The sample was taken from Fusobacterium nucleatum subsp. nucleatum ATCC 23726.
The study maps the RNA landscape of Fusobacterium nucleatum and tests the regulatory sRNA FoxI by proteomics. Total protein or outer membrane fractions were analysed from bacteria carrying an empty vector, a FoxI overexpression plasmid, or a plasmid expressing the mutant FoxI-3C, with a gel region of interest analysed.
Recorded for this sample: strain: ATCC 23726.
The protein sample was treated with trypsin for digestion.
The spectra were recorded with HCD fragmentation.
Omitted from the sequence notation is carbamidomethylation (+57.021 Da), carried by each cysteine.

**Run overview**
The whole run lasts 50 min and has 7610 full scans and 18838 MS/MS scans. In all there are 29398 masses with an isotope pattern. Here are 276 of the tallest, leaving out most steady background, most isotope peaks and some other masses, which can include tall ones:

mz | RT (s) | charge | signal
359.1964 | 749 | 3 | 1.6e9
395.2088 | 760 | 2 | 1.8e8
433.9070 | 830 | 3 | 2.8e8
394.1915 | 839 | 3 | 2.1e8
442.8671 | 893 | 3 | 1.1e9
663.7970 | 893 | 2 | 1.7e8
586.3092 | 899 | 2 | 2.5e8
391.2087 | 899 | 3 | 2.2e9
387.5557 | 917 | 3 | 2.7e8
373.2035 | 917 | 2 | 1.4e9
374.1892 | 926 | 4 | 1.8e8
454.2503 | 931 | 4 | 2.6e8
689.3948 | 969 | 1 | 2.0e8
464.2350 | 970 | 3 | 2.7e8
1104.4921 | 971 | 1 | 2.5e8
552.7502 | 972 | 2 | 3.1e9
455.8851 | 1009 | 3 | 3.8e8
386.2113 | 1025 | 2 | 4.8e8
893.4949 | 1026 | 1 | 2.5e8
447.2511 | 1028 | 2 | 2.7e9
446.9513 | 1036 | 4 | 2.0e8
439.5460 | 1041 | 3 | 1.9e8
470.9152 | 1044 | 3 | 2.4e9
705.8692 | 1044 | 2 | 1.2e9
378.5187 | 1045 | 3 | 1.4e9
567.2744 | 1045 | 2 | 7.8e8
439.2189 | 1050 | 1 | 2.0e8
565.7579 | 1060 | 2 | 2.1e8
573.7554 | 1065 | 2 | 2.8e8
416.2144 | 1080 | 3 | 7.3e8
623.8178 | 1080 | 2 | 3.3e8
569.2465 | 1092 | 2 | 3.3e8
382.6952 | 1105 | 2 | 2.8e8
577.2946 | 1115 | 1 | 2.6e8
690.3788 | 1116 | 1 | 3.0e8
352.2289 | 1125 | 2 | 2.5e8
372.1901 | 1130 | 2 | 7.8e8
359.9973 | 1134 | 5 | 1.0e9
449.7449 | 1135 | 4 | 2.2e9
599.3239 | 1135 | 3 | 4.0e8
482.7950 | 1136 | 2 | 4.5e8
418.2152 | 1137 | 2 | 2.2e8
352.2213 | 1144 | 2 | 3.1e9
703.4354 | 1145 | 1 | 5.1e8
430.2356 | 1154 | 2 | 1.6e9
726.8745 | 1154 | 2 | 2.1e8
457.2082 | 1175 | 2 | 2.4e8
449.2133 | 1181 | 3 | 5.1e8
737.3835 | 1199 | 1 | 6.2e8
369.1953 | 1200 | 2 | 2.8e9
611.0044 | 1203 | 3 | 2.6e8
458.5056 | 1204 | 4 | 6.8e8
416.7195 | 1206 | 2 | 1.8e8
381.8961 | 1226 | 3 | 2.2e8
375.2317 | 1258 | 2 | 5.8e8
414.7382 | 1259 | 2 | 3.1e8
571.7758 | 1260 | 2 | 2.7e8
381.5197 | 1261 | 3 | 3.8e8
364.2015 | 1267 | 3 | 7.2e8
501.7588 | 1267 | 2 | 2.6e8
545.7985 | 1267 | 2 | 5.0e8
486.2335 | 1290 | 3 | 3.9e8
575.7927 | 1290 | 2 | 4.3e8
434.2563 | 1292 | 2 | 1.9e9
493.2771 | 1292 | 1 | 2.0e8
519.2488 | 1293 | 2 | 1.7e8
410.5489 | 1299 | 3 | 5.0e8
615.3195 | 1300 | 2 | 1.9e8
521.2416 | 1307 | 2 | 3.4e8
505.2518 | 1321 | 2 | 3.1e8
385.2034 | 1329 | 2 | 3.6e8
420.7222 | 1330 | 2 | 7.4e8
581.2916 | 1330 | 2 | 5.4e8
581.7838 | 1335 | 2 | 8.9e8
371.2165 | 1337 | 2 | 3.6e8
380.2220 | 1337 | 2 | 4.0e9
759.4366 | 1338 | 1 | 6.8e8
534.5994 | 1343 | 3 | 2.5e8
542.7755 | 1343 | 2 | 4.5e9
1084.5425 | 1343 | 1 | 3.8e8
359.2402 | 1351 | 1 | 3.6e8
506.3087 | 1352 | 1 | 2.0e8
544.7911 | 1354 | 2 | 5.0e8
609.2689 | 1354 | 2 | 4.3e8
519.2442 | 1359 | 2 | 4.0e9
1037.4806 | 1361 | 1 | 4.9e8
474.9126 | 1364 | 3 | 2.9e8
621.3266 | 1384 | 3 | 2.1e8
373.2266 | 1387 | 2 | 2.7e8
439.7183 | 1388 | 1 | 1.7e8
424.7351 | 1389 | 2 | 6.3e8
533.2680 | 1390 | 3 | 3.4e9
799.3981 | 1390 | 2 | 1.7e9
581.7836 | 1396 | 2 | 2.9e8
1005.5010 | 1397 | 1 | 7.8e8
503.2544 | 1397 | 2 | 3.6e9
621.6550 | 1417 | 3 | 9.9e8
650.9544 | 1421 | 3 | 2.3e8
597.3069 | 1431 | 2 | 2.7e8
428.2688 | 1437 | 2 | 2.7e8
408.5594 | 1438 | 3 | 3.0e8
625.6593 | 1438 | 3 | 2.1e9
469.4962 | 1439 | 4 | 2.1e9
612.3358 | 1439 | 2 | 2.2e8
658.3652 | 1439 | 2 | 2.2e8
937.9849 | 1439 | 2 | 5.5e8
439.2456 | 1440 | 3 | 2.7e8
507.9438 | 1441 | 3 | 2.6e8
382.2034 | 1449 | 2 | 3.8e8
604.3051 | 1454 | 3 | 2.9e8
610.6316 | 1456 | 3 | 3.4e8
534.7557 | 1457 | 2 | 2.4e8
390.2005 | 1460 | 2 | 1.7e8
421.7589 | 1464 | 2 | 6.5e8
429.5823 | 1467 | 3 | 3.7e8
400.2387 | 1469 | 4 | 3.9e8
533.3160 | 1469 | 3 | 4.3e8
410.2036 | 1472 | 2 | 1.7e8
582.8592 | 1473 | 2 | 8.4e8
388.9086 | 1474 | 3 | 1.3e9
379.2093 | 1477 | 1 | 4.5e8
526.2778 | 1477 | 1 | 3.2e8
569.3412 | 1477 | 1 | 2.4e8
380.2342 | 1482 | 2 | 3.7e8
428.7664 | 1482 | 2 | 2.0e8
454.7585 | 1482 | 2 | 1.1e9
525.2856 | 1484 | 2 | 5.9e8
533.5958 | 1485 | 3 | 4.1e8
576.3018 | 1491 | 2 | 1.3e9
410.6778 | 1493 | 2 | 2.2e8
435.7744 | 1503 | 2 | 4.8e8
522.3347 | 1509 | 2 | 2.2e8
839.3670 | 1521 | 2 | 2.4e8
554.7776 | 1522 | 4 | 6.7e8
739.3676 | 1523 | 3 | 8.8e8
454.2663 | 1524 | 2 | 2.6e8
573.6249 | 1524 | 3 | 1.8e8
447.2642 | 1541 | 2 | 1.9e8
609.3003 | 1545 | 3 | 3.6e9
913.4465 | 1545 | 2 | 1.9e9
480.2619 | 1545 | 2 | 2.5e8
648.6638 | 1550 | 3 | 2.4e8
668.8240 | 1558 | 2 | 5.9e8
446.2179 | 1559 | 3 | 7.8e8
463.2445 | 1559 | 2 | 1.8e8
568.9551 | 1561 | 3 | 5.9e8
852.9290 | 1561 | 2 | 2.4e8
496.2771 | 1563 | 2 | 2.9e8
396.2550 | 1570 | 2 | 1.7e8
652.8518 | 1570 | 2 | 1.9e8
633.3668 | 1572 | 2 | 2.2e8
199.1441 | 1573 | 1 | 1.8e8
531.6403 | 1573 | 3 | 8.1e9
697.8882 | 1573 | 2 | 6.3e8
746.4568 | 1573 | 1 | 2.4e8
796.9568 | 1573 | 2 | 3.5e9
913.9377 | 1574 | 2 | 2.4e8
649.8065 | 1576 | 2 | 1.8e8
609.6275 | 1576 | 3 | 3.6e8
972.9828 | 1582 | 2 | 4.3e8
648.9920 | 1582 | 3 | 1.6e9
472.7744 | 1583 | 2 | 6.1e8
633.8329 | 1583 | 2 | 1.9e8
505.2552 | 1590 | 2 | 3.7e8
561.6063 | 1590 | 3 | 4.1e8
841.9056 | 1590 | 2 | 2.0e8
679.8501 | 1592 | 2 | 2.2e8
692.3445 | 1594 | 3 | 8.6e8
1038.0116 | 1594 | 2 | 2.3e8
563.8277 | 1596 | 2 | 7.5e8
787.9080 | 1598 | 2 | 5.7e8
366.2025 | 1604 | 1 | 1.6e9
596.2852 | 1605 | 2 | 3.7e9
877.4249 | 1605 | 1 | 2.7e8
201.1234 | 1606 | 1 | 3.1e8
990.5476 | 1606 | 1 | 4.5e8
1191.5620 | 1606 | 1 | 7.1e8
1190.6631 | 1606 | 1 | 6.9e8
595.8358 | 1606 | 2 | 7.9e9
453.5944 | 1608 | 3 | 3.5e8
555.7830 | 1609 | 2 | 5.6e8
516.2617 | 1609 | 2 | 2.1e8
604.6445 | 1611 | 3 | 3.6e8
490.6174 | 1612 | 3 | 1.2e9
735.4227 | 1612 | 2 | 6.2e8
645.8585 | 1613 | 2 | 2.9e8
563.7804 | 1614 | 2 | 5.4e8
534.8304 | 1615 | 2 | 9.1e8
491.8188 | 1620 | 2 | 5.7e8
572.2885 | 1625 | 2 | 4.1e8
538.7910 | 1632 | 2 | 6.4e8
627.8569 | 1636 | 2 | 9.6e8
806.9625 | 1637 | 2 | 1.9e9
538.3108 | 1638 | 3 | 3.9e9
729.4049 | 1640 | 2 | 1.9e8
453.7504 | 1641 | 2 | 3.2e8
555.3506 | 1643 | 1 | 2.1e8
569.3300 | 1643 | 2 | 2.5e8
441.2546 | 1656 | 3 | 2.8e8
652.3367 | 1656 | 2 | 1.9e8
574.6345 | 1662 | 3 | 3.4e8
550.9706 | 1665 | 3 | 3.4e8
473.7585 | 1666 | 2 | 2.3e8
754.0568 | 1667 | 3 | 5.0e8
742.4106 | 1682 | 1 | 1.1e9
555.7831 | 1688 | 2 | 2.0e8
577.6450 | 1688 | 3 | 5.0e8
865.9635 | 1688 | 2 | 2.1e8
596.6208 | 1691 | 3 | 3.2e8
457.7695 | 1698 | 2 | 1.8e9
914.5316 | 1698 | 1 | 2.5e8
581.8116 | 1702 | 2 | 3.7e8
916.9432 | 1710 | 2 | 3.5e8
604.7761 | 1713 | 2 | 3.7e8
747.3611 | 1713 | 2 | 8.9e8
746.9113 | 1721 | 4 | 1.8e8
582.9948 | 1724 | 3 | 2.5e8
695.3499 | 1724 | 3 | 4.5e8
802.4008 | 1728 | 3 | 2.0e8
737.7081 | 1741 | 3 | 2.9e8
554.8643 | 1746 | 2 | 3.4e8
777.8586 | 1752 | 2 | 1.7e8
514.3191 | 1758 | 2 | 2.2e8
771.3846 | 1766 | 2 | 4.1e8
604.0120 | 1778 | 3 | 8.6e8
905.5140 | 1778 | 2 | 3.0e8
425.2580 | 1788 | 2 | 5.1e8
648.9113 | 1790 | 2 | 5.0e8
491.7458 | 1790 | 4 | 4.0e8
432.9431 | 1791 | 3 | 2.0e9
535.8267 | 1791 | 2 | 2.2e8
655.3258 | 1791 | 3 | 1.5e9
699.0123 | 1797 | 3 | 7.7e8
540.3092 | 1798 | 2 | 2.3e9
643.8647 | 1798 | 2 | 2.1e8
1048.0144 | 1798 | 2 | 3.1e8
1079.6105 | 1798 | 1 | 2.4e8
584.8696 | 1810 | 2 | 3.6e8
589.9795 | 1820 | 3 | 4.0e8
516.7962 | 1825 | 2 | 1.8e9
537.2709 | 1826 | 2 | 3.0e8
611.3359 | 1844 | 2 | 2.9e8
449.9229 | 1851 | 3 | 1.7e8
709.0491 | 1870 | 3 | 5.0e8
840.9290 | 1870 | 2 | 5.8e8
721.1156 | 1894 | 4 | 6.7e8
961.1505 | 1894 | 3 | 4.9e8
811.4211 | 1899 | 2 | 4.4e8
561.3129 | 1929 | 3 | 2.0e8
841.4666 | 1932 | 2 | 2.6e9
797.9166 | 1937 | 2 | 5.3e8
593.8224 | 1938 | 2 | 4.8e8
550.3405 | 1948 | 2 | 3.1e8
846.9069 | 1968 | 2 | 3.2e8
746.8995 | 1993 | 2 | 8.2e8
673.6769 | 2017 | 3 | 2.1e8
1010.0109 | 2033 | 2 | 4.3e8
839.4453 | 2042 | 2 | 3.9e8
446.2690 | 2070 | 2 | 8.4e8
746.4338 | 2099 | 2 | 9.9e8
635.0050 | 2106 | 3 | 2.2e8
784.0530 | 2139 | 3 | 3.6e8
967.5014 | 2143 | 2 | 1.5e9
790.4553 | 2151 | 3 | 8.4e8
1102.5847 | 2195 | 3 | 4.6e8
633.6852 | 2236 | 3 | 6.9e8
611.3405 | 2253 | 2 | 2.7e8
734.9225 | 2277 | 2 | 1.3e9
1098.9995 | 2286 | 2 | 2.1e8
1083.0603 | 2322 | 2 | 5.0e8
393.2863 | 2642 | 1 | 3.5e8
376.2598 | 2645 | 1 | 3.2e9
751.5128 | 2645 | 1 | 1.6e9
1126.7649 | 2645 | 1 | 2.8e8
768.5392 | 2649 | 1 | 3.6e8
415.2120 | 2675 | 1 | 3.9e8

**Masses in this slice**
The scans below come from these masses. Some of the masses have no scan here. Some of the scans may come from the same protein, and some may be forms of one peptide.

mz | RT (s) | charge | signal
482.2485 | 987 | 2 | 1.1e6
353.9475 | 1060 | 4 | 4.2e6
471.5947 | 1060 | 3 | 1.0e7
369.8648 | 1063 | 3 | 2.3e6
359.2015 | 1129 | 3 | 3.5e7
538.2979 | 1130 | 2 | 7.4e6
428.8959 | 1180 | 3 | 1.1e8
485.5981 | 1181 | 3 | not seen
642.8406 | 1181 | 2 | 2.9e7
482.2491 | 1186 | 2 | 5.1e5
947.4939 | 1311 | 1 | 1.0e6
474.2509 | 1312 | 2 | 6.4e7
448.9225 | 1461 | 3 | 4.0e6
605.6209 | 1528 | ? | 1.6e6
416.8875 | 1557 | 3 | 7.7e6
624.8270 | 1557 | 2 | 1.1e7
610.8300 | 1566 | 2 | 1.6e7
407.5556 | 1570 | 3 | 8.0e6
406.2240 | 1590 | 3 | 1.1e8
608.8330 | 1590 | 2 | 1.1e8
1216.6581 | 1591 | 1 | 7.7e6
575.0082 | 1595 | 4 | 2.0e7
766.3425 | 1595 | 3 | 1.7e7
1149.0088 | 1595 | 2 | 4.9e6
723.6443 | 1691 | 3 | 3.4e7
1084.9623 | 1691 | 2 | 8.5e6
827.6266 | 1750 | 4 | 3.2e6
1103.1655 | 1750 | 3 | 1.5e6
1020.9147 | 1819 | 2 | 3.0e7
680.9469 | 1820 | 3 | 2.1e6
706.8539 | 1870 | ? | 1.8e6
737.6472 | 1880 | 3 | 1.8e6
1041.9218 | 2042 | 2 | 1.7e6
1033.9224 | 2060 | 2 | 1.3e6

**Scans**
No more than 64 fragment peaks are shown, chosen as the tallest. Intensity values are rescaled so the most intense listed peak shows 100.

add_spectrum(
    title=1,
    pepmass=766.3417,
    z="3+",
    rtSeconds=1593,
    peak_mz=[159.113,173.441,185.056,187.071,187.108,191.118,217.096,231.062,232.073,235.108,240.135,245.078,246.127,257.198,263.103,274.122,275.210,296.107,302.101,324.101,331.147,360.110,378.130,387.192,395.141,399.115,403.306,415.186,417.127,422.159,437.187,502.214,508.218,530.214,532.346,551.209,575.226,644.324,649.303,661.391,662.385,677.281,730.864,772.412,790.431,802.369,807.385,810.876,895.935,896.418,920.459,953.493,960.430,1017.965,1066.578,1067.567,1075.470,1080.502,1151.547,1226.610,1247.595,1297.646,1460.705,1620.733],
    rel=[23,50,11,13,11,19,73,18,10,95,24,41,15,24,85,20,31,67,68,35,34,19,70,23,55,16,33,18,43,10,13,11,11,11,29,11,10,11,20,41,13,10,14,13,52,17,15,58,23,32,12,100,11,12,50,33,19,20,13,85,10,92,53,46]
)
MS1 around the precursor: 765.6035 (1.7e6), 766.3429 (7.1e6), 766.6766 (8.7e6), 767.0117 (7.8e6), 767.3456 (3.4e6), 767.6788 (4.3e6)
Plausible peptides:
* FDDEGICYACLYEEEKKK (99%)
Protein: N-acetyl sugar amidotransferase (HMPREF0397_1941, D5RFF6)
Fragment annotation:
int(EG) 187.071
int(DD) 231.062
int(AC) 232.073
a2 235.108
int(DE) 245.078
int(IC-CO) 246.127
y2-H2O 257.198
b2 263.103
int(IC) 274.122
y2 275.210
int(CY-CO) 296.107
int(DEG) 302.101
int(CY) 324.101
b3 378.130
int(CYA) 395.141
y3 403.306
int(DEGI) 415.186
int(DDEG) 417.127
int(YEE) 422.159
int(ICY) 437.187
y4 532.346
y5 661.391
b6 677.281
y11++ 730.864
y6-H2O 772.412
y6 790.431
y12-NH3++ 802.369
y12++ 810.876
y14++ 895.935
y7 953.493
y16++ 1017.965
y8 1066.578
y17++ 1075.470
y9 1226.610
y10 1297.646
y11 1460.705
y12 1620.733

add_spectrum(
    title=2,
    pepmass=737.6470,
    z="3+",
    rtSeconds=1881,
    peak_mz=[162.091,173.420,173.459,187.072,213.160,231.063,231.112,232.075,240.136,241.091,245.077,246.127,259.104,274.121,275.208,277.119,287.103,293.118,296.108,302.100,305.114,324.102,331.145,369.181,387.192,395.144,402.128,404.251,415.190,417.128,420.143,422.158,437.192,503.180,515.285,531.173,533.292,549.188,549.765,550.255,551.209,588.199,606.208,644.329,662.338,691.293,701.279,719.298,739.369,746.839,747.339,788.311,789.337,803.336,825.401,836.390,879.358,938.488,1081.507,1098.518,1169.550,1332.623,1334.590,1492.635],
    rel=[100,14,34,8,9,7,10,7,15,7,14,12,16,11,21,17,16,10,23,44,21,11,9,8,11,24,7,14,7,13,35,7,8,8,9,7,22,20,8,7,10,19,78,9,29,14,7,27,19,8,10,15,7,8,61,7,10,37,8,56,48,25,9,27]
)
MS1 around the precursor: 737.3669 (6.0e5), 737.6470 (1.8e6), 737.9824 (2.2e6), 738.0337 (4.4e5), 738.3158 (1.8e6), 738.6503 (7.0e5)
Plausible peptides:
* [Acetyl]-FDDEGICYACLYEEEKK (90%)
Protein: N-acetyl sugar amidotransferase (HMPREF0397_1941, D5RFF6)
Fragment annotation:
a1 162.091
int(EG) 187.072
int(DD) 231.063
int(AC) 232.075
int(DE) 245.077
int(IC-CO) 246.127
int(IC) 274.121
y2 275.208
a2 277.119
b2-H2O 287.103
int(CY-CO) 296.108
int(DEG) 302.100
b2 305.114
int(CY) 324.102
int(GIC) 331.145
int(EEK-H2O) 369.181
int(EEK) 387.192
b3-H2O 402.128
y3 404.251
int(DDEG) 417.128
b3 420.143
int(YEE) 422.158
y4-H2O 515.285
b4-H2O 531.173
y4 533.292
b4 549.188
y8++ 549.765
b5-H2O 588.199
b5 606.208
y5-H2O 644.329
y5 662.338
a6 691.293
b6-H2O 701.279
b6 719.298
y11++ 746.839
y11++ isotope 747.339
y6 825.401
y7 938.488
y8-NH3 1081.507
y8 1098.518
y9 1169.550
y10 1332.623
y11 1492.635

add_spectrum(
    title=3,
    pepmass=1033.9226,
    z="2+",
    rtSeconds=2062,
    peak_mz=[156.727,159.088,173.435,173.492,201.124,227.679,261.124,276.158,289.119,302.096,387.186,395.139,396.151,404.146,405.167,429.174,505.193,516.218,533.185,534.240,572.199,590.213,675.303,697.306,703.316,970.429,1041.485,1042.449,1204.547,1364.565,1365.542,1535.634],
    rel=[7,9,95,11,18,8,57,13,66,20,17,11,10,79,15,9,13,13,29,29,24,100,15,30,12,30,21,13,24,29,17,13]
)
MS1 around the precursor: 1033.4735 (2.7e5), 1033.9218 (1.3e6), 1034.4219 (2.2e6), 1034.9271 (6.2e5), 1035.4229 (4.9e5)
Plausible peptides:
* [Delta:H(2)C(2)]-FDDEGICYACLYEEEK (90%)
Protein: N-acetyl sugar amidotransferase (HMPREF0397_1941, D5RFF6)
Fragment annotation:
a2 261.124
y2 276.158
b2 289.119
y3-H2O 387.186
int(CYA) 395.139
b3 404.146
a4 505.193
b4 533.185
y4 534.240
b5-H2O 572.199
b5 590.213
y5 697.306
y7 970.429
y10 1364.565

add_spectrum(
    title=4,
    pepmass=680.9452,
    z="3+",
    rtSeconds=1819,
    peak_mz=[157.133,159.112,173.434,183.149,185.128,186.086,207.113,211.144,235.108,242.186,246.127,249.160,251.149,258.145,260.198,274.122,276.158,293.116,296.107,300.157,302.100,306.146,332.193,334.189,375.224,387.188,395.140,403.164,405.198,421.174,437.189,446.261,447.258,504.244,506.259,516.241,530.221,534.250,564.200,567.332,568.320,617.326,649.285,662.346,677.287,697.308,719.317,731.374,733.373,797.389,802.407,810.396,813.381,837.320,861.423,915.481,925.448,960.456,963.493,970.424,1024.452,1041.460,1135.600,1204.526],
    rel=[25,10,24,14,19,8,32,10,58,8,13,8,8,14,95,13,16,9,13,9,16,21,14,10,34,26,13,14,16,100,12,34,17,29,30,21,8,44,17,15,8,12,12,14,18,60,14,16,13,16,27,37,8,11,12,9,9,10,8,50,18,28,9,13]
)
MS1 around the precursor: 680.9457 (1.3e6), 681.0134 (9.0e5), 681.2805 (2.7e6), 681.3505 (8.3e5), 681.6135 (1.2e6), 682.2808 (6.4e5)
Against scan 3, the neutral mass is about 26.02 Da lighter. Shared peaks include scan 3's y2, y4, y5 and y7. Moved by the same mass: scan 3's b5 to 564.200.
Plausible peptides:
* FDDEGICYACLYEEEK (99%)
Protein: N-acetyl sugar amidotransferase (HMPREF0397_1941, D5RFF6)
Fragment annotation:
a2 235.108
y2-H2O 258.145
y2 276.158
int(EGI) 300.157
int(DEG) 302.100
y3-H2O 387.188
int(CYA) 395.140
y3 405.198
int(ICY) 437.189
y4-H2O 516.241
y4 534.250
b5 564.200
a6 649.285
b6 677.287
y5 697.308
y6 810.396
b7 837.320
y7 970.424
y8-NH3 1024.452
y8 1041.460
y9 1204.526

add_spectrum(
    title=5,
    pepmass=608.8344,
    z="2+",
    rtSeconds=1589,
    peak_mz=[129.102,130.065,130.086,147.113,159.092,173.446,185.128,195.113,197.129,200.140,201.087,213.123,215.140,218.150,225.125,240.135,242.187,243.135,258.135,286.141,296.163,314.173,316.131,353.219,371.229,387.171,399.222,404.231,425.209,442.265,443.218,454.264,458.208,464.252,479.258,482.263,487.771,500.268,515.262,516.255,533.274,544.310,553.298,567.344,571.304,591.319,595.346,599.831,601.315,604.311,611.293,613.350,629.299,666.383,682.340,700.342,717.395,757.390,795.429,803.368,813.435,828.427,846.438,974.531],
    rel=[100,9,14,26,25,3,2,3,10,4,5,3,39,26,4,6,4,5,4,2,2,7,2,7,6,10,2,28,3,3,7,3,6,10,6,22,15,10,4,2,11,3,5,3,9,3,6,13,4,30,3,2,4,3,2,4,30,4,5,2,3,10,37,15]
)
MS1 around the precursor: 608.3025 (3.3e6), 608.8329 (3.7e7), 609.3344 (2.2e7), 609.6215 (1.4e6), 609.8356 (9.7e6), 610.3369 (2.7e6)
Plausible peptides:
* ELKEIAEWAK (99%)
Protein: N-acetyl sugar amidotransferase (HMPREF0397_1941, D5RFF6)
Fragment annotation:
y1-H2O 129.102
y1-NH3 130.086
y1 147.113
imm. W 159.092
int(IA) 185.128
y2-H2O 200.140
int(AE) 201.087
a2 215.140
y2 218.150
b2-H2O 225.125
int(LK) 242.187
b2 243.135
int(EIA-H2O) 296.163
int(EIA) 314.173
int(EW) 316.131
b3-H2O 353.219
b3 371.229
y3 404.231
int(KEIA) 442.265
int(AEWA) 458.208
y8-NH3++ 479.258
b4-H2O 482.263
y8++ 487.771
b4 500.268
y4-H2O 515.262
y4 533.274
y9++ 544.310
b5-H2O 595.346
parent-H2O++ 599.831
y5 604.311
b5 613.350
b6-H2O 666.383
y6 717.395
b7-H2O 795.429
b7 813.435
y7-H2O 828.427
y7 846.438
y8 974.531

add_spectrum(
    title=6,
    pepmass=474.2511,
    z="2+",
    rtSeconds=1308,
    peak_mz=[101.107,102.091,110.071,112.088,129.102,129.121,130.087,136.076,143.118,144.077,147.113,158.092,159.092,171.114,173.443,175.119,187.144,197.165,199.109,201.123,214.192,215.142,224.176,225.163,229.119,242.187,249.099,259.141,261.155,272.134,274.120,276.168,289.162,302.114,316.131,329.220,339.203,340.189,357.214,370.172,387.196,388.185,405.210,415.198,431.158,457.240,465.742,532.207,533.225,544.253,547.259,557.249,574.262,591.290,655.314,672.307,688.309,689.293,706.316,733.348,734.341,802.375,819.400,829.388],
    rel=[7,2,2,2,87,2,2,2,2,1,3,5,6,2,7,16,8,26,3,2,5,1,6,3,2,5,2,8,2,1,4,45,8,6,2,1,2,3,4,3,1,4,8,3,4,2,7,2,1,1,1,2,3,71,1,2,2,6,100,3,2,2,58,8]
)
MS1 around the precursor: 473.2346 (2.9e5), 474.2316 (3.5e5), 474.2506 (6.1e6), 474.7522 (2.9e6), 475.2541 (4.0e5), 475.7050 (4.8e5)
Plausible peptides:
* KIDWETR (99%)
Protein: N-acetyl sugar amidotransferase (HMPREF0397_1941, D5RFF6)
Fragment annotation:
a1 101.107
imm. R-NH3 112.088
y1-NH3 158.092
imm. W 159.092
y1 175.119
int(ID-CO) 201.123
a2 214.192
b2-H2O 224.176
b2-NH3 225.163
int(ID) 229.119
b2 242.187
y2-NH3 259.141
int(DW-CO) 274.120
y2 276.168
int(DW) 302.114
int(WE) 316.131
a3 329.220
b3-H2O 339.203
b3-NH3 340.189
b3 357.214
b6++ 387.196
y3-NH3 388.185
y3 405.210
int(IDW) 415.198
int(DWE) 431.158
parent-NH3++ 465.742
int(DWET) 532.207
y4-NH3 574.262
y4 591.290
b5-NH3 655.314
y5-H2O 688.309
y5-NH3 689.293
y5 706.316
y6-NH3 802.375
y6 819.400

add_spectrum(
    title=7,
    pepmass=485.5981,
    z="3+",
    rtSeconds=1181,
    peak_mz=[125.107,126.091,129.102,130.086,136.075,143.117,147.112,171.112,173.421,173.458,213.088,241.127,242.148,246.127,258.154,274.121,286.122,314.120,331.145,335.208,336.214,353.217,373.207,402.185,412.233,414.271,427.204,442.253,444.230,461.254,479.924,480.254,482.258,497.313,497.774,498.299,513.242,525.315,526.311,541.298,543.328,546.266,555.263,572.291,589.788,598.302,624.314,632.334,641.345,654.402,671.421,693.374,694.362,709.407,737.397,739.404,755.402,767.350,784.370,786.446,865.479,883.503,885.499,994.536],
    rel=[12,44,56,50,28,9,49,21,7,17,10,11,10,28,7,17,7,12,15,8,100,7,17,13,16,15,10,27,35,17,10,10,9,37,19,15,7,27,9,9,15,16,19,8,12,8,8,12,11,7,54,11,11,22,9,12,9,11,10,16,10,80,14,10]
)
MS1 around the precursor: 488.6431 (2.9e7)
Plausible peptides:
* [Acetyl]-KCLQPDTRPGIK (90%)
Protein: N-acetyl sugar amidotransferase (HMPREF0397_1941, D5RFF6)
Fragment annotation:
y1-H2O 129.102
y1-NH3 130.086
a1 143.117
y1 147.112
b1 171.112
int(PD) 213.088
int(LQ) 242.148
int(CL-CO) 246.127
int(CL) 274.121
b2-NH3 314.120
b2 331.145
y6++ 336.214
int(TRPG) 412.233
y4 414.271
b3-NH3 427.204
y8++ 442.253
b3 444.230
parent-NH3+++ 479.924
parent-NH3+++ isotope 480.254
y9-NH3++ 497.774
b4-NH3 555.263
b4 572.291
b10-NH3++ 589.788
b10++ 598.302
int(PDTRPG) 624.314
y6-NH3 654.402
y6 671.421
b6-NH3 767.350
b6 784.370
y7 786.446
y8-H2O 865.479
y8 883.503
y9-NH3 994.536

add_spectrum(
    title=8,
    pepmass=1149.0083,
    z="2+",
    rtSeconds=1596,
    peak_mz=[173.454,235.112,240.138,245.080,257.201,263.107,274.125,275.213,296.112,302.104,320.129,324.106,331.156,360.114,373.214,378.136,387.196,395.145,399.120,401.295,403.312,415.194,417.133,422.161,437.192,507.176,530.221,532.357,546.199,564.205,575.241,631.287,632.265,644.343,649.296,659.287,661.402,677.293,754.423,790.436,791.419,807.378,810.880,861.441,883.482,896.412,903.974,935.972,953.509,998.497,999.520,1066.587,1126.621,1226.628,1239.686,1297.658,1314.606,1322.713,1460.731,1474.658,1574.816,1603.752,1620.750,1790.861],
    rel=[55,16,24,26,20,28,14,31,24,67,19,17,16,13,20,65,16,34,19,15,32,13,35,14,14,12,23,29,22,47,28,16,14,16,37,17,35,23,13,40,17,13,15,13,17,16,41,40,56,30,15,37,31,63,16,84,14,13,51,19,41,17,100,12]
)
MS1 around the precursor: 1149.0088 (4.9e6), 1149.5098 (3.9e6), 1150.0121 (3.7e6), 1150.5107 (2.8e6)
Same neutral mass as scan 1, at another charge and at about the same time. Recurring here: that scan's y6, y7, y8, y9, y10, y11, y12 and y12++.
Plausible peptides:
* FDDEGICYACLYEEEKKK (99%)
Protein: N-acetyl sugar amidotransferase (HMPREF0397_1941, D5RFF6)
Fragment annotation:
a2 235.112
y2-H2O 257.201
b2 263.107
y2 275.213
int(DEG) 302.104
b3-H2O 360.114
b3 378.136
int(CYA) 395.145
y3 403.312
int(DDEG) 417.133
int(YEE) 422.161
int(ICY) 437.192
b4 507.176
y4 532.357
b5-H2O 546.199
b5 564.205
b6-H2O 659.287
y5 661.402
b6 677.293
y6 790.436
y12++ 810.880
y7 953.509
y8 1066.587
y9 1226.628
y10 1297.658
y11 1460.731
y12-NH3 1603.752
y12 1620.750
y14 1790.861

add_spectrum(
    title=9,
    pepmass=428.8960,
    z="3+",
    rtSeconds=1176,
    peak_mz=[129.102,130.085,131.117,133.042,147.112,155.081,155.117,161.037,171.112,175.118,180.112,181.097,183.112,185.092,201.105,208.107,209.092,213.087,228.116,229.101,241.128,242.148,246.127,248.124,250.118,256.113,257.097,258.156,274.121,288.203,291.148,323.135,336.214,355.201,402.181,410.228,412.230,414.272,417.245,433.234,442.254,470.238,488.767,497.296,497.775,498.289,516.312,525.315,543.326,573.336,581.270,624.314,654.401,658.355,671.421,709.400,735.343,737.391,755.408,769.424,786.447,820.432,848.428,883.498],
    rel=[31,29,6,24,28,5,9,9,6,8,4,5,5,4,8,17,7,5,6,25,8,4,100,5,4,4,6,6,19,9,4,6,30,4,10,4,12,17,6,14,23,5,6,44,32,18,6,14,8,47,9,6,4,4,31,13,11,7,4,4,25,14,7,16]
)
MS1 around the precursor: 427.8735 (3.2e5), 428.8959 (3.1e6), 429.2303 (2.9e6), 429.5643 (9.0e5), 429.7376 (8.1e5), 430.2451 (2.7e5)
Compared with scan 7, the neutral mass is about 170.11 Da lighter. Recurring here: that scan's y1, y4, y6, y6++, y7, y8 and y8++. Moved by the same mass: that scan's b3 to 274.121 (b2 here), b4 to 402.181 (b3 here).
Plausible peptides:
* CLQPDTRPGIK (99%)
Protein: N-acetyl sugar amidotransferase (HMPREF0397_1941, D5RFF6)
Fragment annotation:
y1-H2O 129.102
y1-NH3 130.085
a1 133.042
y1 147.112
int(PG) 155.081
int(GI) 171.112
int(PD-CO) 185.092
int(PD) 213.087
int(LQ) 242.148
a2 246.127
b2-H2O 256.113
int(TR) 258.156
b2 274.121
y6++ 336.214
b3 402.181
int(TRPG) 412.230
y4 414.272
y8++ 442.254
int(PDTR) 470.238
int(PDTRPG) 624.314
y6 671.421
y7-NH3 769.424
y7 786.447
y8 883.498

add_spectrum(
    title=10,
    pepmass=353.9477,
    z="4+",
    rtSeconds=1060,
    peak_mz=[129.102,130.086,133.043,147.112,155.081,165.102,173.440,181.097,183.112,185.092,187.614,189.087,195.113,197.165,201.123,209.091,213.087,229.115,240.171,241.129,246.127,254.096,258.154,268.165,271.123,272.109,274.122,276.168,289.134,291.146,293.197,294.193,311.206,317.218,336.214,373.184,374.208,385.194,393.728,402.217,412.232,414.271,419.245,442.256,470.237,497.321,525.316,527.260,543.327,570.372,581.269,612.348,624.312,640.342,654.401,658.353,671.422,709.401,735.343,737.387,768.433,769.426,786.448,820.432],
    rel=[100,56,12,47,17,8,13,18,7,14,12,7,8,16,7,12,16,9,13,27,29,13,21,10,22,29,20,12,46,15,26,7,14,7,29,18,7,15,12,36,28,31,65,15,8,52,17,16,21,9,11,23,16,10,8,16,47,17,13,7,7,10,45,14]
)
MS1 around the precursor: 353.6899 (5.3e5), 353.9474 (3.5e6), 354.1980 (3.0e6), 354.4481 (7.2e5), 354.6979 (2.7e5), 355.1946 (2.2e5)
Compared with scan 7, this peptide measures about 42.01 Da lighter. The peaks in common include that scan's y1, y4, y6, y6++, y7 and y8++. Shifted by that mass: scan 7's b2 to 289.134, b3 to 402.217.
Plausible peptides:
* KCLQPDTRPGIK (99%)
Protein: N-acetyl sugar amidotransferase (HMPREF0397_1941, D5RFF6)
Fragment annotation:
y1-H2O 129.102
y1-NH3 130.086
imm. C(cam) 133.043
y1 147.112
int(PGI) 268.165
b2-H2O 271.123
b2-NH3 272.109
b2 289.134
y3 317.218
y6++ 336.214
int(DTR) 373.184
b10+++ 385.194
y7++ 393.728
b3 402.217
int(TRPG) 412.232
y4 414.271
y8++ 442.256
int(PDTR) 470.237
y5 570.372
int(PDTRPG) 624.312
y6-NH3 654.401
y6 671.422
y7-H2O 768.433
y7-NH3 769.426
y7 786.448

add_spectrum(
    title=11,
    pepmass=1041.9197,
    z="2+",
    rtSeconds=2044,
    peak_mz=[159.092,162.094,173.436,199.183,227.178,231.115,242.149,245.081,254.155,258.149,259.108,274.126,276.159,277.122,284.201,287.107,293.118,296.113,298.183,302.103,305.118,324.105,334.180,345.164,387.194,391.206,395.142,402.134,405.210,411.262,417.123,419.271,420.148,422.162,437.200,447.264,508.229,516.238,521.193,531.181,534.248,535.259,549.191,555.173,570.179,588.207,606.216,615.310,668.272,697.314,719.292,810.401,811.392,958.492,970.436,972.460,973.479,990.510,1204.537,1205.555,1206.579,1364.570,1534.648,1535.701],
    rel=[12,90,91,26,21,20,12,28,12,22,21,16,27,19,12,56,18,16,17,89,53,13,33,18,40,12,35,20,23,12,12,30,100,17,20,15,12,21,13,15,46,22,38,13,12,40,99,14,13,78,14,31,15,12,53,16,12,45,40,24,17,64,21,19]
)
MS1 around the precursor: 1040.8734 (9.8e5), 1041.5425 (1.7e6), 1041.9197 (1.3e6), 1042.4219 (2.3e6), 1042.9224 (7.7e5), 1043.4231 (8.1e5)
Relative to scan 4, the neutral mass is about 42.01 Da heavier. Recurring here: scan 4's y2, y4, y5, y6, y7 and y9. Moved by the same mass: that scan's b5 to 606.216, b6 to 719.292.
Plausible peptides:
* [Acetyl]-FDDEGICYACLYEEEK (80%)
Protein: N-acetyl sugar amidotransferase (HMPREF0397_1941, D5RFF6), if the peptide is right
Fragment annotation:
a1 162.094
int(DE) 245.081
y2-H2O 258.149
int(IC) 274.126
y2 276.159
a2 277.122
b2-H2O 287.107
int(YE) 293.118
int(CY-CO) 296.113
int(DEG) 302.103
b2 305.118
int(CY) 324.105
int(ACL) 345.164
y3-H2O 387.194
int(CYA) 395.142
b3-H2O 402.134
b3 420.148
int(YEE) 422.162
int(ICYA) 508.229
y4-H2O 516.238
a4 521.193
b4-H2O 531.181
y4 534.248
b4 549.191
b5-H2O 588.207
b5 606.216
y5 697.314
b6 719.292
y6 810.401
y7 970.436
y9 1204.537
y10 1364.570

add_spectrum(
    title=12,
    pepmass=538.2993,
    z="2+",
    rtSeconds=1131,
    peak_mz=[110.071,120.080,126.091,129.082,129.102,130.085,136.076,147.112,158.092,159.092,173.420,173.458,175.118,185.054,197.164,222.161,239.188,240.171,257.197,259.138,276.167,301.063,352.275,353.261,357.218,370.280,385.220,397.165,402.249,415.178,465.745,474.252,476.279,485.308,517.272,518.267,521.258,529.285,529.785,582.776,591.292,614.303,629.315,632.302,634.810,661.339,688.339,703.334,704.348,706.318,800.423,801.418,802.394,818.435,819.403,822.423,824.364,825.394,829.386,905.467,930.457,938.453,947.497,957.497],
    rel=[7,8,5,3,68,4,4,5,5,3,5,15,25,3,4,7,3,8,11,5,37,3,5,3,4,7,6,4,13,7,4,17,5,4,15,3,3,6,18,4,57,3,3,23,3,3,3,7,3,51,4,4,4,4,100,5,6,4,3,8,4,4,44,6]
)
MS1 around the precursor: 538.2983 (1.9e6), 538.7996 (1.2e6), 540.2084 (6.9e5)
Compared with scan 6, this peptide measures about 128.10 Da heavier. Shared peaks include that scan's y1, y2, y4, y5 and y6. Moved by the same mass: scan 6's b2 to 370.280 (b3 here), b3 to 485.308 (b4 here).
Plausible peptides:
* KKIDWETR (99%)
Protein: N-acetyl sugar amidotransferase (HMPREF0397_1941, D5RFF6)
Fragment annotation:
y1-NH3 158.092
imm. W 159.092
y1 175.118
b2-H2O 239.188
b2-NH3 240.171
b2 257.197
y2-NH3 259.138
y2 276.167
b3-H2O 352.275
b3-NH3 353.261
b3 370.280
y7-NH3++ 465.745
y7++ 474.252
b4 485.308
parent-H2O++ 529.285
parent-NH3++ 529.785
y4 591.292
y5 706.318
b6 800.423
y6 819.403
y7-NH3 930.457
y7 947.497

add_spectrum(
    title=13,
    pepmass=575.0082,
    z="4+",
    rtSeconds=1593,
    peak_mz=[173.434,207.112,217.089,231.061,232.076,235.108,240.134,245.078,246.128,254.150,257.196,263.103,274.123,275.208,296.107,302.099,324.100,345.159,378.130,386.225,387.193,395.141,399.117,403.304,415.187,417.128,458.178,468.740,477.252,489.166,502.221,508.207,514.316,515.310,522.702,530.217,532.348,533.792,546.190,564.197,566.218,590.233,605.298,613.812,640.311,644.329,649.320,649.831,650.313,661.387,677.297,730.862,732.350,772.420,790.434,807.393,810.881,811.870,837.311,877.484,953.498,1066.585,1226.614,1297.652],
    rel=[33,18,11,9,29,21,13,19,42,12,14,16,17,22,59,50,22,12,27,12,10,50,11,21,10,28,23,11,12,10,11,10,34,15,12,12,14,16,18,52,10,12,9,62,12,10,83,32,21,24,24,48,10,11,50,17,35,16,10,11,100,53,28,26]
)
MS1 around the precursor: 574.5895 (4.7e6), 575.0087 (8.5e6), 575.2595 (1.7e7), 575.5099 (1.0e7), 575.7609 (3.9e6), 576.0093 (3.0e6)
The same neutral mass as scan 1, at another charge and at about the same time. Recurring here: that scan's y5, y6, y7, y8, y9, y10, y11++ and y12++.
Plausible peptides:
* FDDEGICYACLYEEEKKK (99%)
Protein: N-acetyl sugar amidotransferase (HMPREF0397_1941, D5RFF6)
Fragment annotation:
int(DD) 231.061
int(AC) 232.076
a2 235.108
int(DE) 245.078
int(IC-CO) 246.128
y2-H2O 257.196
b2 263.103
int(IC) 274.123
y2 275.208
int(CY-CO) 296.107
int(DEG) 302.099
int(CY) 324.100
int(ACL) 345.159
b3 378.130
int(CYA) 395.141
y3 403.304
int(DEGI) 415.187
int(DDEG) 417.128
y7-NH3++ 468.740
y7++ 477.252
b4-H2O 489.166
y4 532.348
y8++ 533.792
b5-H2O 546.190
b5 564.197
y9-NH3++ 605.298
y9++ 613.812
y5 661.387
y11++ 730.862
y6-H2O 772.420
y6 790.434
y12++ 810.881
b7 837.311
y7 953.498
y8 1066.585
y9 1226.614
y10 1297.652

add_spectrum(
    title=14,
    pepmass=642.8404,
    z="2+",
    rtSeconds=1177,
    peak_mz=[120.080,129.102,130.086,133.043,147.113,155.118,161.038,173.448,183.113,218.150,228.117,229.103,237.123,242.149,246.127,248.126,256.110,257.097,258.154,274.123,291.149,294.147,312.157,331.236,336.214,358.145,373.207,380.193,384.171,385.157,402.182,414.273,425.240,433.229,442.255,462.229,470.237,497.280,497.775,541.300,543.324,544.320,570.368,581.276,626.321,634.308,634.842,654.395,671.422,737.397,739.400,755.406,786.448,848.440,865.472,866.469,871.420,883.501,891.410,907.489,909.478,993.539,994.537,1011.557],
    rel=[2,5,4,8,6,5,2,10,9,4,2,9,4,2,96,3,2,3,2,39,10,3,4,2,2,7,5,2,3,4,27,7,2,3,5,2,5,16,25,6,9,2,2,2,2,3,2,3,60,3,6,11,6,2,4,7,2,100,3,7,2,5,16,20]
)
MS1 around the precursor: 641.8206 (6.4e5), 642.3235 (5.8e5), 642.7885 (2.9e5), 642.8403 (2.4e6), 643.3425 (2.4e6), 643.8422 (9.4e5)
Same neutral mass as scan 9, in a different charge state and at about the same time. Shared peaks include scan 9's b3, y1, y4, y6, y6++, y7, y8 and y8++.
Plausible peptides:
* CLQPDTRPGIK (99%)
Protein: N-acetyl sugar amidotransferase (HMPREF0397_1941, D5RFF6)
Fragment annotation:
y1-H2O 129.102
y1-NH3 130.086
a1 133.043
y1 147.113
int(LQ) 242.149
a2 246.127
b2-H2O 256.110
int(TR) 258.154
b2 274.123
y6++ 336.214
b3-H2O 384.171
b3-NH3 385.157
b3 402.182
y4 414.273
y8++ 442.255
int(PDTR) 470.237
y9-H2O++ 497.280
y9-NH3++ 497.775
y5 570.368
y6-NH3 654.395
y6 671.422
y7 786.448
y8-NH3 866.469
b7 871.420
y8 883.501
y9-H2O 993.539
y9-NH3 994.537
y9 1011.557
Likely interfering peptide: EVM[Oxidation]PAPTPAPEK, 2+, precursor 641.82. Ions: y3 373.207, y5 541.300, y7 739.400, y9 907.489

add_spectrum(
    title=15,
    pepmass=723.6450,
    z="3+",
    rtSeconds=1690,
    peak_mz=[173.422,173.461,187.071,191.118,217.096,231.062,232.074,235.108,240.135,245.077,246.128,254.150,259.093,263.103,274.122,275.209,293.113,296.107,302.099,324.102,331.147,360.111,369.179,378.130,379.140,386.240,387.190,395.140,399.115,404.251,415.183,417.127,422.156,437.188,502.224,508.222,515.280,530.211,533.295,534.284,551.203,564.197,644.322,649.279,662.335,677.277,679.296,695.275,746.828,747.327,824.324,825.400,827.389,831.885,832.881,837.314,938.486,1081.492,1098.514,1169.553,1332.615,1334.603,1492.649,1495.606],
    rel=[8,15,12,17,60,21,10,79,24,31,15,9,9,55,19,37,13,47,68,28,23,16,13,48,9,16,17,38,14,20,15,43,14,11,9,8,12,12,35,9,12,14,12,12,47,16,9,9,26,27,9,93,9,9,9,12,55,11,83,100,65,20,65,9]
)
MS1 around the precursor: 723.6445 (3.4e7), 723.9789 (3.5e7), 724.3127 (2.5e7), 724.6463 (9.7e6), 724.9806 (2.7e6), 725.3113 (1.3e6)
Relative to scan 2, this peptide measures about 42.01 Da lighter. Shared peaks include that scan's y5, y6, y7, y8, y9, y10, y11 and y11++. Shifted by that mass: scan 2's b2 to 263.103, b3 to 378.130, b5 to 564.197, b6 to 677.277.
Plausible peptides:
* FDDEGICYACLYEEEKK (99%)
Protein: N-acetyl sugar amidotransferase (HMPREF0397_1941, D5RFF6)
Fragment annotation:
int(EG) 187.071
int(DD) 231.062
int(AC) 232.074
a2 235.108
int(DE) 245.077
int(IC-CO) 246.128
int(EE) 259.093
b2 263.103
int(IC) 274.122
y2 275.209
int(YE) 293.113
int(CY-CO) 296.107
int(DEG) 302.099
int(CY) 324.102
int(GIC) 331.147
int(EEK-H2O) 369.179
b3 378.130
y3-H2O 386.240
int(EEK) 387.190
int(CYA) 395.140
y3 404.251
int(DEGI) 415.183
int(DDEG) 417.127
int(YEE) 422.156
int(ICY) 437.188
int(ICYA) 508.222
y4-H2O 515.280
y4 533.295
int(YEEE) 551.203
b5 564.197
y5-H2O 644.322
y5 662.335
b6 677.277
y11++ 746.828
y11++ isotope 747.327
y6 825.400
y13++ 831.885
b7 837.314
y7 938.486
y8-NH3 1081.492
y8 1098.514
y9 1169.553
y10 1332.615
y11 1492.649

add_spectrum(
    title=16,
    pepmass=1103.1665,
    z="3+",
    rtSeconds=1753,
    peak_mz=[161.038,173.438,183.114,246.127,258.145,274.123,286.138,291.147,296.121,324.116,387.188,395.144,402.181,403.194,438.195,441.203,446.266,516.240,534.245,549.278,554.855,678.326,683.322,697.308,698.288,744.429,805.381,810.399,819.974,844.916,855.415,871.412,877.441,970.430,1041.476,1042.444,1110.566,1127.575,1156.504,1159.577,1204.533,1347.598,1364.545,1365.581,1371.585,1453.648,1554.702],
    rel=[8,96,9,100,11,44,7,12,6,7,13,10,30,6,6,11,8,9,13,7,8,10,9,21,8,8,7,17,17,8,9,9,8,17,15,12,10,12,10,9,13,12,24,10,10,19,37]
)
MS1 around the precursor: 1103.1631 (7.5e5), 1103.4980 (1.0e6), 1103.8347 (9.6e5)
Plausible peptides:
* CLQPDTRPGIKFDDEGICYACLYEEEK as its M+1 isotope (90%)
Protein: N-acetyl sugar amidotransferase (HMPREF0397_1941, D5RFF6)
Fragment annotation:
a2 246.127
y2-H2O 258.145
b2 274.123
y3-H2O 387.188
int(CYA) 395.144
b3 402.181
y4-H2O 516.240
y4 534.245
y5 697.308
b6-NH3 698.288
y6 810.399
b7 871.412
y7 970.430
y8 1041.476
y9 1204.533
y10 1364.545

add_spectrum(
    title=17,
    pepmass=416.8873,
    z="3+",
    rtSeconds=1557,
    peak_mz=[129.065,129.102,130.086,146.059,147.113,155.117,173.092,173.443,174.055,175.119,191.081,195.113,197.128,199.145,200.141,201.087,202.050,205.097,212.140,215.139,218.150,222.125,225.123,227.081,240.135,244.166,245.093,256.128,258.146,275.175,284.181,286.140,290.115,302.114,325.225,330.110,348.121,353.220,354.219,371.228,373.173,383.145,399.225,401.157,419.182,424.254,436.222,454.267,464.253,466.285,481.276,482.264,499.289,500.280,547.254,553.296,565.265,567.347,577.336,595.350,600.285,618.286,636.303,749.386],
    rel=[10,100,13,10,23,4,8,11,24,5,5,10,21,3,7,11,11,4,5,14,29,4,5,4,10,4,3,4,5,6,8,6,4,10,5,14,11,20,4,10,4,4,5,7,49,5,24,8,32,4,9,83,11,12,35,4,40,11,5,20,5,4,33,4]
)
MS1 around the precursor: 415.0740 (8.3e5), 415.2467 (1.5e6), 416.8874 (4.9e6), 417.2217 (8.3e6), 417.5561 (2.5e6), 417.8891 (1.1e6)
Against scan 5, this peptide measures about 31.99 Da heavier. Shared peaks include scan 5's b3, b4, y1 and y2. Shifted by that mass: scan 5's y3 to 436.222, y4 to 565.265, y5 to 636.303, y6 to 749.386.
Plausible peptides:
* ELKEIAEW[Dioxidation]AK (90%)
Protein: N-acetyl sugar amidotransferase (HMPREF0397_1941, D5RFF6)
Fragment annotation:
y1-H2O 129.102
y1-NH3 130.086
y1 147.113
int(AE-CO) 173.092
y2-H2O 200.141
int(AE) 201.087
a2 215.139
y2 218.150
b2-H2O 225.123
int(KE-H2O) 240.135
int(KE) 258.146
int(W[Dioxidation]A) 290.115
int(EW[Dioxidation]-H2O) 330.110
int(EW[Dioxidation]) 348.121
b3-H2O 353.220
b3 371.228
y3 436.222
b4-H2O 482.264
b4 500.280
y4-H2O 547.254
y4 565.265
b5-H2O 595.350
y5-H2O 618.286
y5 636.303
y6 749.386

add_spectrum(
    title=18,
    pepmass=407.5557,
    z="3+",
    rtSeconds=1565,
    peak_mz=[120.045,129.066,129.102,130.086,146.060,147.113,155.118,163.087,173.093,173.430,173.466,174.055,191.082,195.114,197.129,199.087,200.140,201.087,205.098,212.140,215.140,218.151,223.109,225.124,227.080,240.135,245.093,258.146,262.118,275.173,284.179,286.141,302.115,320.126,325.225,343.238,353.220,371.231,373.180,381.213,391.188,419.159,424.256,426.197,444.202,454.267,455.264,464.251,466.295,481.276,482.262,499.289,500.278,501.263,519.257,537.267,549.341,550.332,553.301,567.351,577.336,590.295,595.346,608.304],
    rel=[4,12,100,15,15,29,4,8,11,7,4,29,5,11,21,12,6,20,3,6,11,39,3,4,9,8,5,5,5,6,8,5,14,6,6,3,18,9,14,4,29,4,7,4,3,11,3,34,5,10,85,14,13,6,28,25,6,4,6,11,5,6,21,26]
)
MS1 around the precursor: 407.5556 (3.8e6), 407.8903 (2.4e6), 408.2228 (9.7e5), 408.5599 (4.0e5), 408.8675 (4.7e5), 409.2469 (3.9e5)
Compared with scan 5, this peptide measures about 3.99 Da heavier. The peaks in common include scan 5's b3, b4, y1 and y2. Shifted by that mass: that scan's y4 to 537.267, y5 to 608.304.
Plausible peptides:
* ELKEIAEW[Trp->Kynurenin]AK (90%)
Protein: N-acetyl sugar amidotransferase (HMPREF0397_1941, D5RFF6)
Fragment annotation:
y1-H2O 129.102
y1-NH3 130.086
y1 147.113
y2-H2O 200.140
a2 215.140
y2 218.151
b2-H2O 225.124
a3 343.238
b3-H2O 353.220
b3 371.231
b4-H2O 482.262
b4 500.278
y4-H2O 519.257
y4 537.267
y5-H2O 590.295
b5-H2O 595.346
y5 608.304

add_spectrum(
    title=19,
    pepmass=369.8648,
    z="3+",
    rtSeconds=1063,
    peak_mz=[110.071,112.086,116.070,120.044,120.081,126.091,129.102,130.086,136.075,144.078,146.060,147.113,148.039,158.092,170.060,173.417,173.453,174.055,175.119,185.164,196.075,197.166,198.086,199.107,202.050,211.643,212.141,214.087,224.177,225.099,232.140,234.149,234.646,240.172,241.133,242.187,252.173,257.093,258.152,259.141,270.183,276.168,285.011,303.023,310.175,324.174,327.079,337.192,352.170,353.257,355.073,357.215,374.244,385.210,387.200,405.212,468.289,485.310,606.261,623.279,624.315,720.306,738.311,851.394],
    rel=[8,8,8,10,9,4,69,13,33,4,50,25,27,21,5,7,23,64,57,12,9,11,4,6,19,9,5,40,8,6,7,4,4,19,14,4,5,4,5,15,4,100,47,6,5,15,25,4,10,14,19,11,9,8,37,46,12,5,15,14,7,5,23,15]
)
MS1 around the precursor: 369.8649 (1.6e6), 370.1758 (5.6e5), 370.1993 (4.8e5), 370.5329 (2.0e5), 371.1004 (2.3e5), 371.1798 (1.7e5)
Against scan 12, the neutral mass is about 31.99 Da heavier. Recurring here: that scan's b4, y1 and y2. Moved by the same mass: that scan's y4 to 623.279, y5 to 738.311, y6 to 851.394.
Plausible peptides:
* KKIDW[Dioxidation]ETR (90%)
Protein: N-acetyl sugar amidotransferase (HMPREF0397_1941, D5RFF6)
Fragment annotation:
imm. R-NH3 112.086
b2++ 129.102
y1-NH3 158.092
y1 175.119
b4-H2O++ 234.149
b4-NH3++ 234.646
b2-NH3 240.172
int(KI) 242.187
y2-NH3 259.141
y2 276.168
b3-NH3 353.257
int(KID) 357.215
y3-H2O 387.200
y3 405.212
b4-NH3 468.289
b4 485.310
y4-NH3 606.261
y4 623.279
y5-H2O 720.306
y5 738.311
y6 851.394

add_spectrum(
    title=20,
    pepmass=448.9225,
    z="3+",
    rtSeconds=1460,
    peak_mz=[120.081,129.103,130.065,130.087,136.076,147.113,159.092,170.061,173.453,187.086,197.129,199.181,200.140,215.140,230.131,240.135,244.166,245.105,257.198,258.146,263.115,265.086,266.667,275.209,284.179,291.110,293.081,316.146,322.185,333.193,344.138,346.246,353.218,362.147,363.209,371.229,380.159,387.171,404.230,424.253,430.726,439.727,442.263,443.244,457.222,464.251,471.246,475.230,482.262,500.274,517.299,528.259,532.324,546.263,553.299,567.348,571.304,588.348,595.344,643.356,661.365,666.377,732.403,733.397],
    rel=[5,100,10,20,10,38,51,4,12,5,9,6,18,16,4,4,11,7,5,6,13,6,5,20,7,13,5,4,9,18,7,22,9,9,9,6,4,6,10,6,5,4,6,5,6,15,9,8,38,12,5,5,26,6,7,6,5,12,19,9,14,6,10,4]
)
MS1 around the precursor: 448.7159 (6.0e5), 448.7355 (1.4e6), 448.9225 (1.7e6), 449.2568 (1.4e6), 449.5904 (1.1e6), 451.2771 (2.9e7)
Relative to scan 5, the neutral mass is about 128.09 Da heavier. Shared peaks include that scan's b3, b4 and y1. Shifted by that mass: that scan's y2 to 346.246 (y3 here), y3 to 532.324 (y4 here), y4 to 661.365 (y5 here), y5 to 732.403 (y6 here).
Plausible peptides:
* ELKEIAEWAKK (95%)
Protein: N-acetyl sugar amidotransferase (HMPREF0397_1941, D5RFF6)
Fragment annotation:
y1-H2O 129.103
y1-NH3 130.087
y1 147.113
imm. W 159.092
int(AK) 200.140
a2 215.140
int(KE-H2O) 240.135
y2-H2O 257.198
int(KE) 258.146
y4++ 266.667
y2 275.209
y5-H2O++ 322.185
y3 346.246
b3-H2O 353.218
b3 371.229
parent-NH3+++ 443.244
b4-H2O 482.262
b4 500.274
y4 532.324
b5-H2O 595.344
y5-H2O 643.356
y5 661.365
b6-H2O 666.377
y6 732.403

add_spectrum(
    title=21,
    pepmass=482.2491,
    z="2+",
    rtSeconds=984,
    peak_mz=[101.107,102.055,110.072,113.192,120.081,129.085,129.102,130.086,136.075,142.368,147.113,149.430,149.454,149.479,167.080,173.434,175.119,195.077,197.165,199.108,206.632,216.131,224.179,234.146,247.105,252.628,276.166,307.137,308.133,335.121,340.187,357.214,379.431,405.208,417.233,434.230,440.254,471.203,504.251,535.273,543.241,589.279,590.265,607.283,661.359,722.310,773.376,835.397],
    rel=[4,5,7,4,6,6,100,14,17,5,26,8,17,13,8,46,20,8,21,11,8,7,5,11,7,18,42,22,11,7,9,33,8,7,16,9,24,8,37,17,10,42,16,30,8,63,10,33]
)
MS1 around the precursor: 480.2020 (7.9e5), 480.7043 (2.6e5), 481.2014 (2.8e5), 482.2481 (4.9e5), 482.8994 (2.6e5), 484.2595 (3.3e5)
Compared with scan 6, the neutral mass is about 16.00 Da heavier. Recurring here: scan 6's b3, y1, y2 and y3. Shifted by that mass: that scan's y4 to 607.283, y5 to 722.310, y6 to 835.397.
Plausible peptides:
* KIDW[Oxidation]ETR (90%)
Protein: N-acetyl sugar amidotransferase (HMPREF0397_1941, D5RFF6)
Fragment annotation:
a1 101.107
imm. E 102.055
y1 175.119
b2-H2O 224.179
y2 276.166
b3-NH3 340.187
b3 357.214
y3 405.208
y4-H2O 589.279
y4-NH3 590.265
y4 607.283
y5 722.310
y6 835.397

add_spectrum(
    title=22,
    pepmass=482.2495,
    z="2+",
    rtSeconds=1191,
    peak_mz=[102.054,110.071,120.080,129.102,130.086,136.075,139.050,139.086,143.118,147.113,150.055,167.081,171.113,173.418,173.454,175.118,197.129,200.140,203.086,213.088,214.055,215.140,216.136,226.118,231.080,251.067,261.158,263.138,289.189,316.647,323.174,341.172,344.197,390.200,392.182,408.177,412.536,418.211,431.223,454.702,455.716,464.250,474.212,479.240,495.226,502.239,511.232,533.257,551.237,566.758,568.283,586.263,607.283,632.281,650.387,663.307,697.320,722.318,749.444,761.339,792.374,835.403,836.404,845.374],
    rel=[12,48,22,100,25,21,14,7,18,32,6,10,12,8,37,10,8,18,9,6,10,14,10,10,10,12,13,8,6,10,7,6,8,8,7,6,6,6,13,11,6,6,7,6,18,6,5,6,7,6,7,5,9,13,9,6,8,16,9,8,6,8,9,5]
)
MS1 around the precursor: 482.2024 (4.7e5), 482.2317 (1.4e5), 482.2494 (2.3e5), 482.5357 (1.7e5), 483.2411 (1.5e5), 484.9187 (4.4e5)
Plausible peptides:
* KIDW[Oxidation]ETR (40%)
Protein: N-acetyl sugar amidotransferase (HMPREF0397_1941, D5RFF6), if the peptide is right
Fragment annotation:
imm. E 102.054
y1 175.118
y4 607.283
y5 722.318
y6 835.403

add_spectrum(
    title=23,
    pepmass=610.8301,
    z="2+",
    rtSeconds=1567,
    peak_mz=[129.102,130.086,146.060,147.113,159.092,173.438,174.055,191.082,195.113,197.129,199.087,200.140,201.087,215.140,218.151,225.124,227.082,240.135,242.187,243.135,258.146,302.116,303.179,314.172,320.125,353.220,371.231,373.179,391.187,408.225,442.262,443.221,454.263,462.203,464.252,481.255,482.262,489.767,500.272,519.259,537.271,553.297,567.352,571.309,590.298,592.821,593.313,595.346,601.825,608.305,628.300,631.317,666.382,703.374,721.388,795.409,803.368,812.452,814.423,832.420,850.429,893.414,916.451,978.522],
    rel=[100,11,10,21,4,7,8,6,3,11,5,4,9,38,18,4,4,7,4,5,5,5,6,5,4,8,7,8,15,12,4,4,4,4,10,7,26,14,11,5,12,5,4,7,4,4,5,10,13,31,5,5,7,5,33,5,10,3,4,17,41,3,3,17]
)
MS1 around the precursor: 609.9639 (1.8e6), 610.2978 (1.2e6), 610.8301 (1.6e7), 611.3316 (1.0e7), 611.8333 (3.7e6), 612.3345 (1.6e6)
Same neutral mass as scan 18, in a different charge state and at about the same time. Recurring here: scan 18's b3, b4, y1, y2, y4 and y5.
Plausible peptides:
* ELKEIAEW[Trp->Kynurenin]AK (90%)
Protein: N-acetyl sugar amidotransferase (HMPREF0397_1941, D5RFF6)
Fragment annotation:
y1-H2O 129.102
y1-NH3 130.086
y1 147.113
imm. W 159.092
y2-H2O 200.140
int(AE) 201.087
a2 215.140
y2 218.151
b2-H2O 225.124
int(KE-H2O) 240.135
int(LK) 242.187
b2 243.135
int(KE) 258.146
int(EW[Trp->Kynurenin]-H2O) 302.116
int(EIA) 314.172
int(EW[Trp->Kynurenin]) 320.125
b3-H2O 353.220
b3 371.231
y3 408.225
int(AEW[Trp->Kynurenin]A) 462.203
y8-NH3++ 481.255
b4-H2O 482.262
y8++ 489.767
b4 500.272
y4-H2O 519.259
y4 537.271
y5-H2O 590.298
b5-H2O 595.346
parent-H2O++ 601.825
y5 608.305
b6-H2O 666.382
y6-H2O 703.374
y6 721.388
y7-H2O 832.420
y7 850.429
y8 978.522

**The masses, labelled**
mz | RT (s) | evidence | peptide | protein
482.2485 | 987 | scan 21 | KIDW[Oxidation]ETR | N-acetyl sugar amidotransferase (D5RFF6)
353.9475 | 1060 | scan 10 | KCLQPDTRPGIK | N-acetyl sugar amidotransferase (D5RFF6)
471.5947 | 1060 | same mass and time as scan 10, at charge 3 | KCLQPDTRPGIK | N-acetyl sugar amidotransferase (D5RFF6)
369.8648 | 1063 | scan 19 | KKIDW[Dioxidation]ETR | N-acetyl sugar amidotransferase (D5RFF6)
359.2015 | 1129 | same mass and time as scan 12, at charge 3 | KKIDWETR | N-acetyl sugar amidotransferase (D5RFF6)
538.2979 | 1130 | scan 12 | KKIDWETR | N-acetyl sugar amidotransferase (D5RFF6)
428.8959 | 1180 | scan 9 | CLQPDTRPGIK | N-acetyl sugar amidotransferase (D5RFF6)
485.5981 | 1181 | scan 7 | [Acetyl]-KCLQPDTRPGIK | N-acetyl sugar amidotransferase (D5RFF6)
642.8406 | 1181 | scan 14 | CLQPDTRPGIK | N-acetyl sugar amidotransferase (D5RFF6)
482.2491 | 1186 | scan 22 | KIDW[Oxidation]ETR (only a guess) | N-acetyl sugar amidotransferase (D5RFF6), if the peptide is right
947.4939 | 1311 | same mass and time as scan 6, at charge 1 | KIDWETR | N-acetyl sugar amidotransferase (D5RFF6)
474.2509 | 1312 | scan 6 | KIDWETR | N-acetyl sugar amidotransferase (D5RFF6)
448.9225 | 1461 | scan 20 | ELKEIAEWAKK | N-acetyl sugar amidotransferase (D5RFF6)
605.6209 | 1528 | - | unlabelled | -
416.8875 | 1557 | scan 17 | ELKEIAEW[Dioxidation]AK | N-acetyl sugar amidotransferase (D5RFF6)
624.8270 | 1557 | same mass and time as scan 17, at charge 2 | ELKEIAEW[Dioxidation]AK | N-acetyl sugar amidotransferase (D5RFF6)
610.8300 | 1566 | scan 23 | ELKEIAEW[Trp->Kynurenin]AK | N-acetyl sugar amidotransferase (D5RFF6)
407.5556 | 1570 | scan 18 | ELKEIAEW[Trp->Kynurenin]AK | N-acetyl sugar amidotransferase (D5RFF6)
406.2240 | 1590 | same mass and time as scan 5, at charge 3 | ELKEIAEWAK | N-acetyl sugar amidotransferase (D5RFF6)
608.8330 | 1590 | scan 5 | ELKEIAEWAK | N-acetyl sugar amidotransferase (D5RFF6)
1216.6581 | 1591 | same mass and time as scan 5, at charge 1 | ELKEIAEWAK | N-acetyl sugar amidotransferase (D5RFF6)
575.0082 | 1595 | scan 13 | FDDEGICYACLYEEEKKK | N-acetyl sugar amidotransferase (D5RFF6)
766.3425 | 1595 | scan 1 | FDDEGICYACLYEEEKKK | N-acetyl sugar amidotransferase (D5RFF6)
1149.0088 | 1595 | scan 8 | FDDEGICYACLYEEEKKK | N-acetyl sugar amidotransferase (D5RFF6)
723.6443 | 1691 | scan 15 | FDDEGICYACLYEEEKK | N-acetyl sugar amidotransferase (D5RFF6)
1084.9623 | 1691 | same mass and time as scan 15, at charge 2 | FDDEGICYACLYEEEKK | N-acetyl sugar amidotransferase (D5RFF6)
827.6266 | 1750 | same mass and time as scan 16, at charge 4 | CLQPDTRPGIKFDDEGICYACLYEEEK as its M+1 isotope | N-acetyl sugar amidotransferase (D5RFF6)
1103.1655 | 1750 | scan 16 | CLQPDTRPGIKFDDEGICYACLYEEEK as its M+1 isotope | N-acetyl sugar amidotransferase (D5RFF6)
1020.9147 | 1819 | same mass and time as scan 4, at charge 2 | FDDEGICYACLYEEEK | N-acetyl sugar amidotransferase (D5RFF6)
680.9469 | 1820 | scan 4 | FDDEGICYACLYEEEK | N-acetyl sugar amidotransferase (D5RFF6)
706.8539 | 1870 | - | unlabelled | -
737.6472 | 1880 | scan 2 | [Acetyl]-FDDEGICYACLYEEEKK | N-acetyl sugar amidotransferase (D5RFF6)
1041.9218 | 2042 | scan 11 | [Acetyl]-FDDEGICYACLYEEEK (uncertain) | N-acetyl sugar amidotransferase (D5RFF6), if the peptide is right
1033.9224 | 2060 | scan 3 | [Delta:H(2)C(2)]-FDDEGICYACLYEEEK | N-acetyl sugar amidotransferase (D5RFF6)

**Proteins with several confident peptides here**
- Scans 1, 2, 3, 4, 5, 6, 7, 8, 9, 10, 12, 13, 14, 15, 16, 17, 18, 19, 20, 21 and 23: 10 peptides of N-acetyl sugar amidotransferase (HMPREF0397_1941, D5RFF6). These scans cover residues 6-41 and 44-54 of its 374 residues. Scans 11 and 22 may belong here too.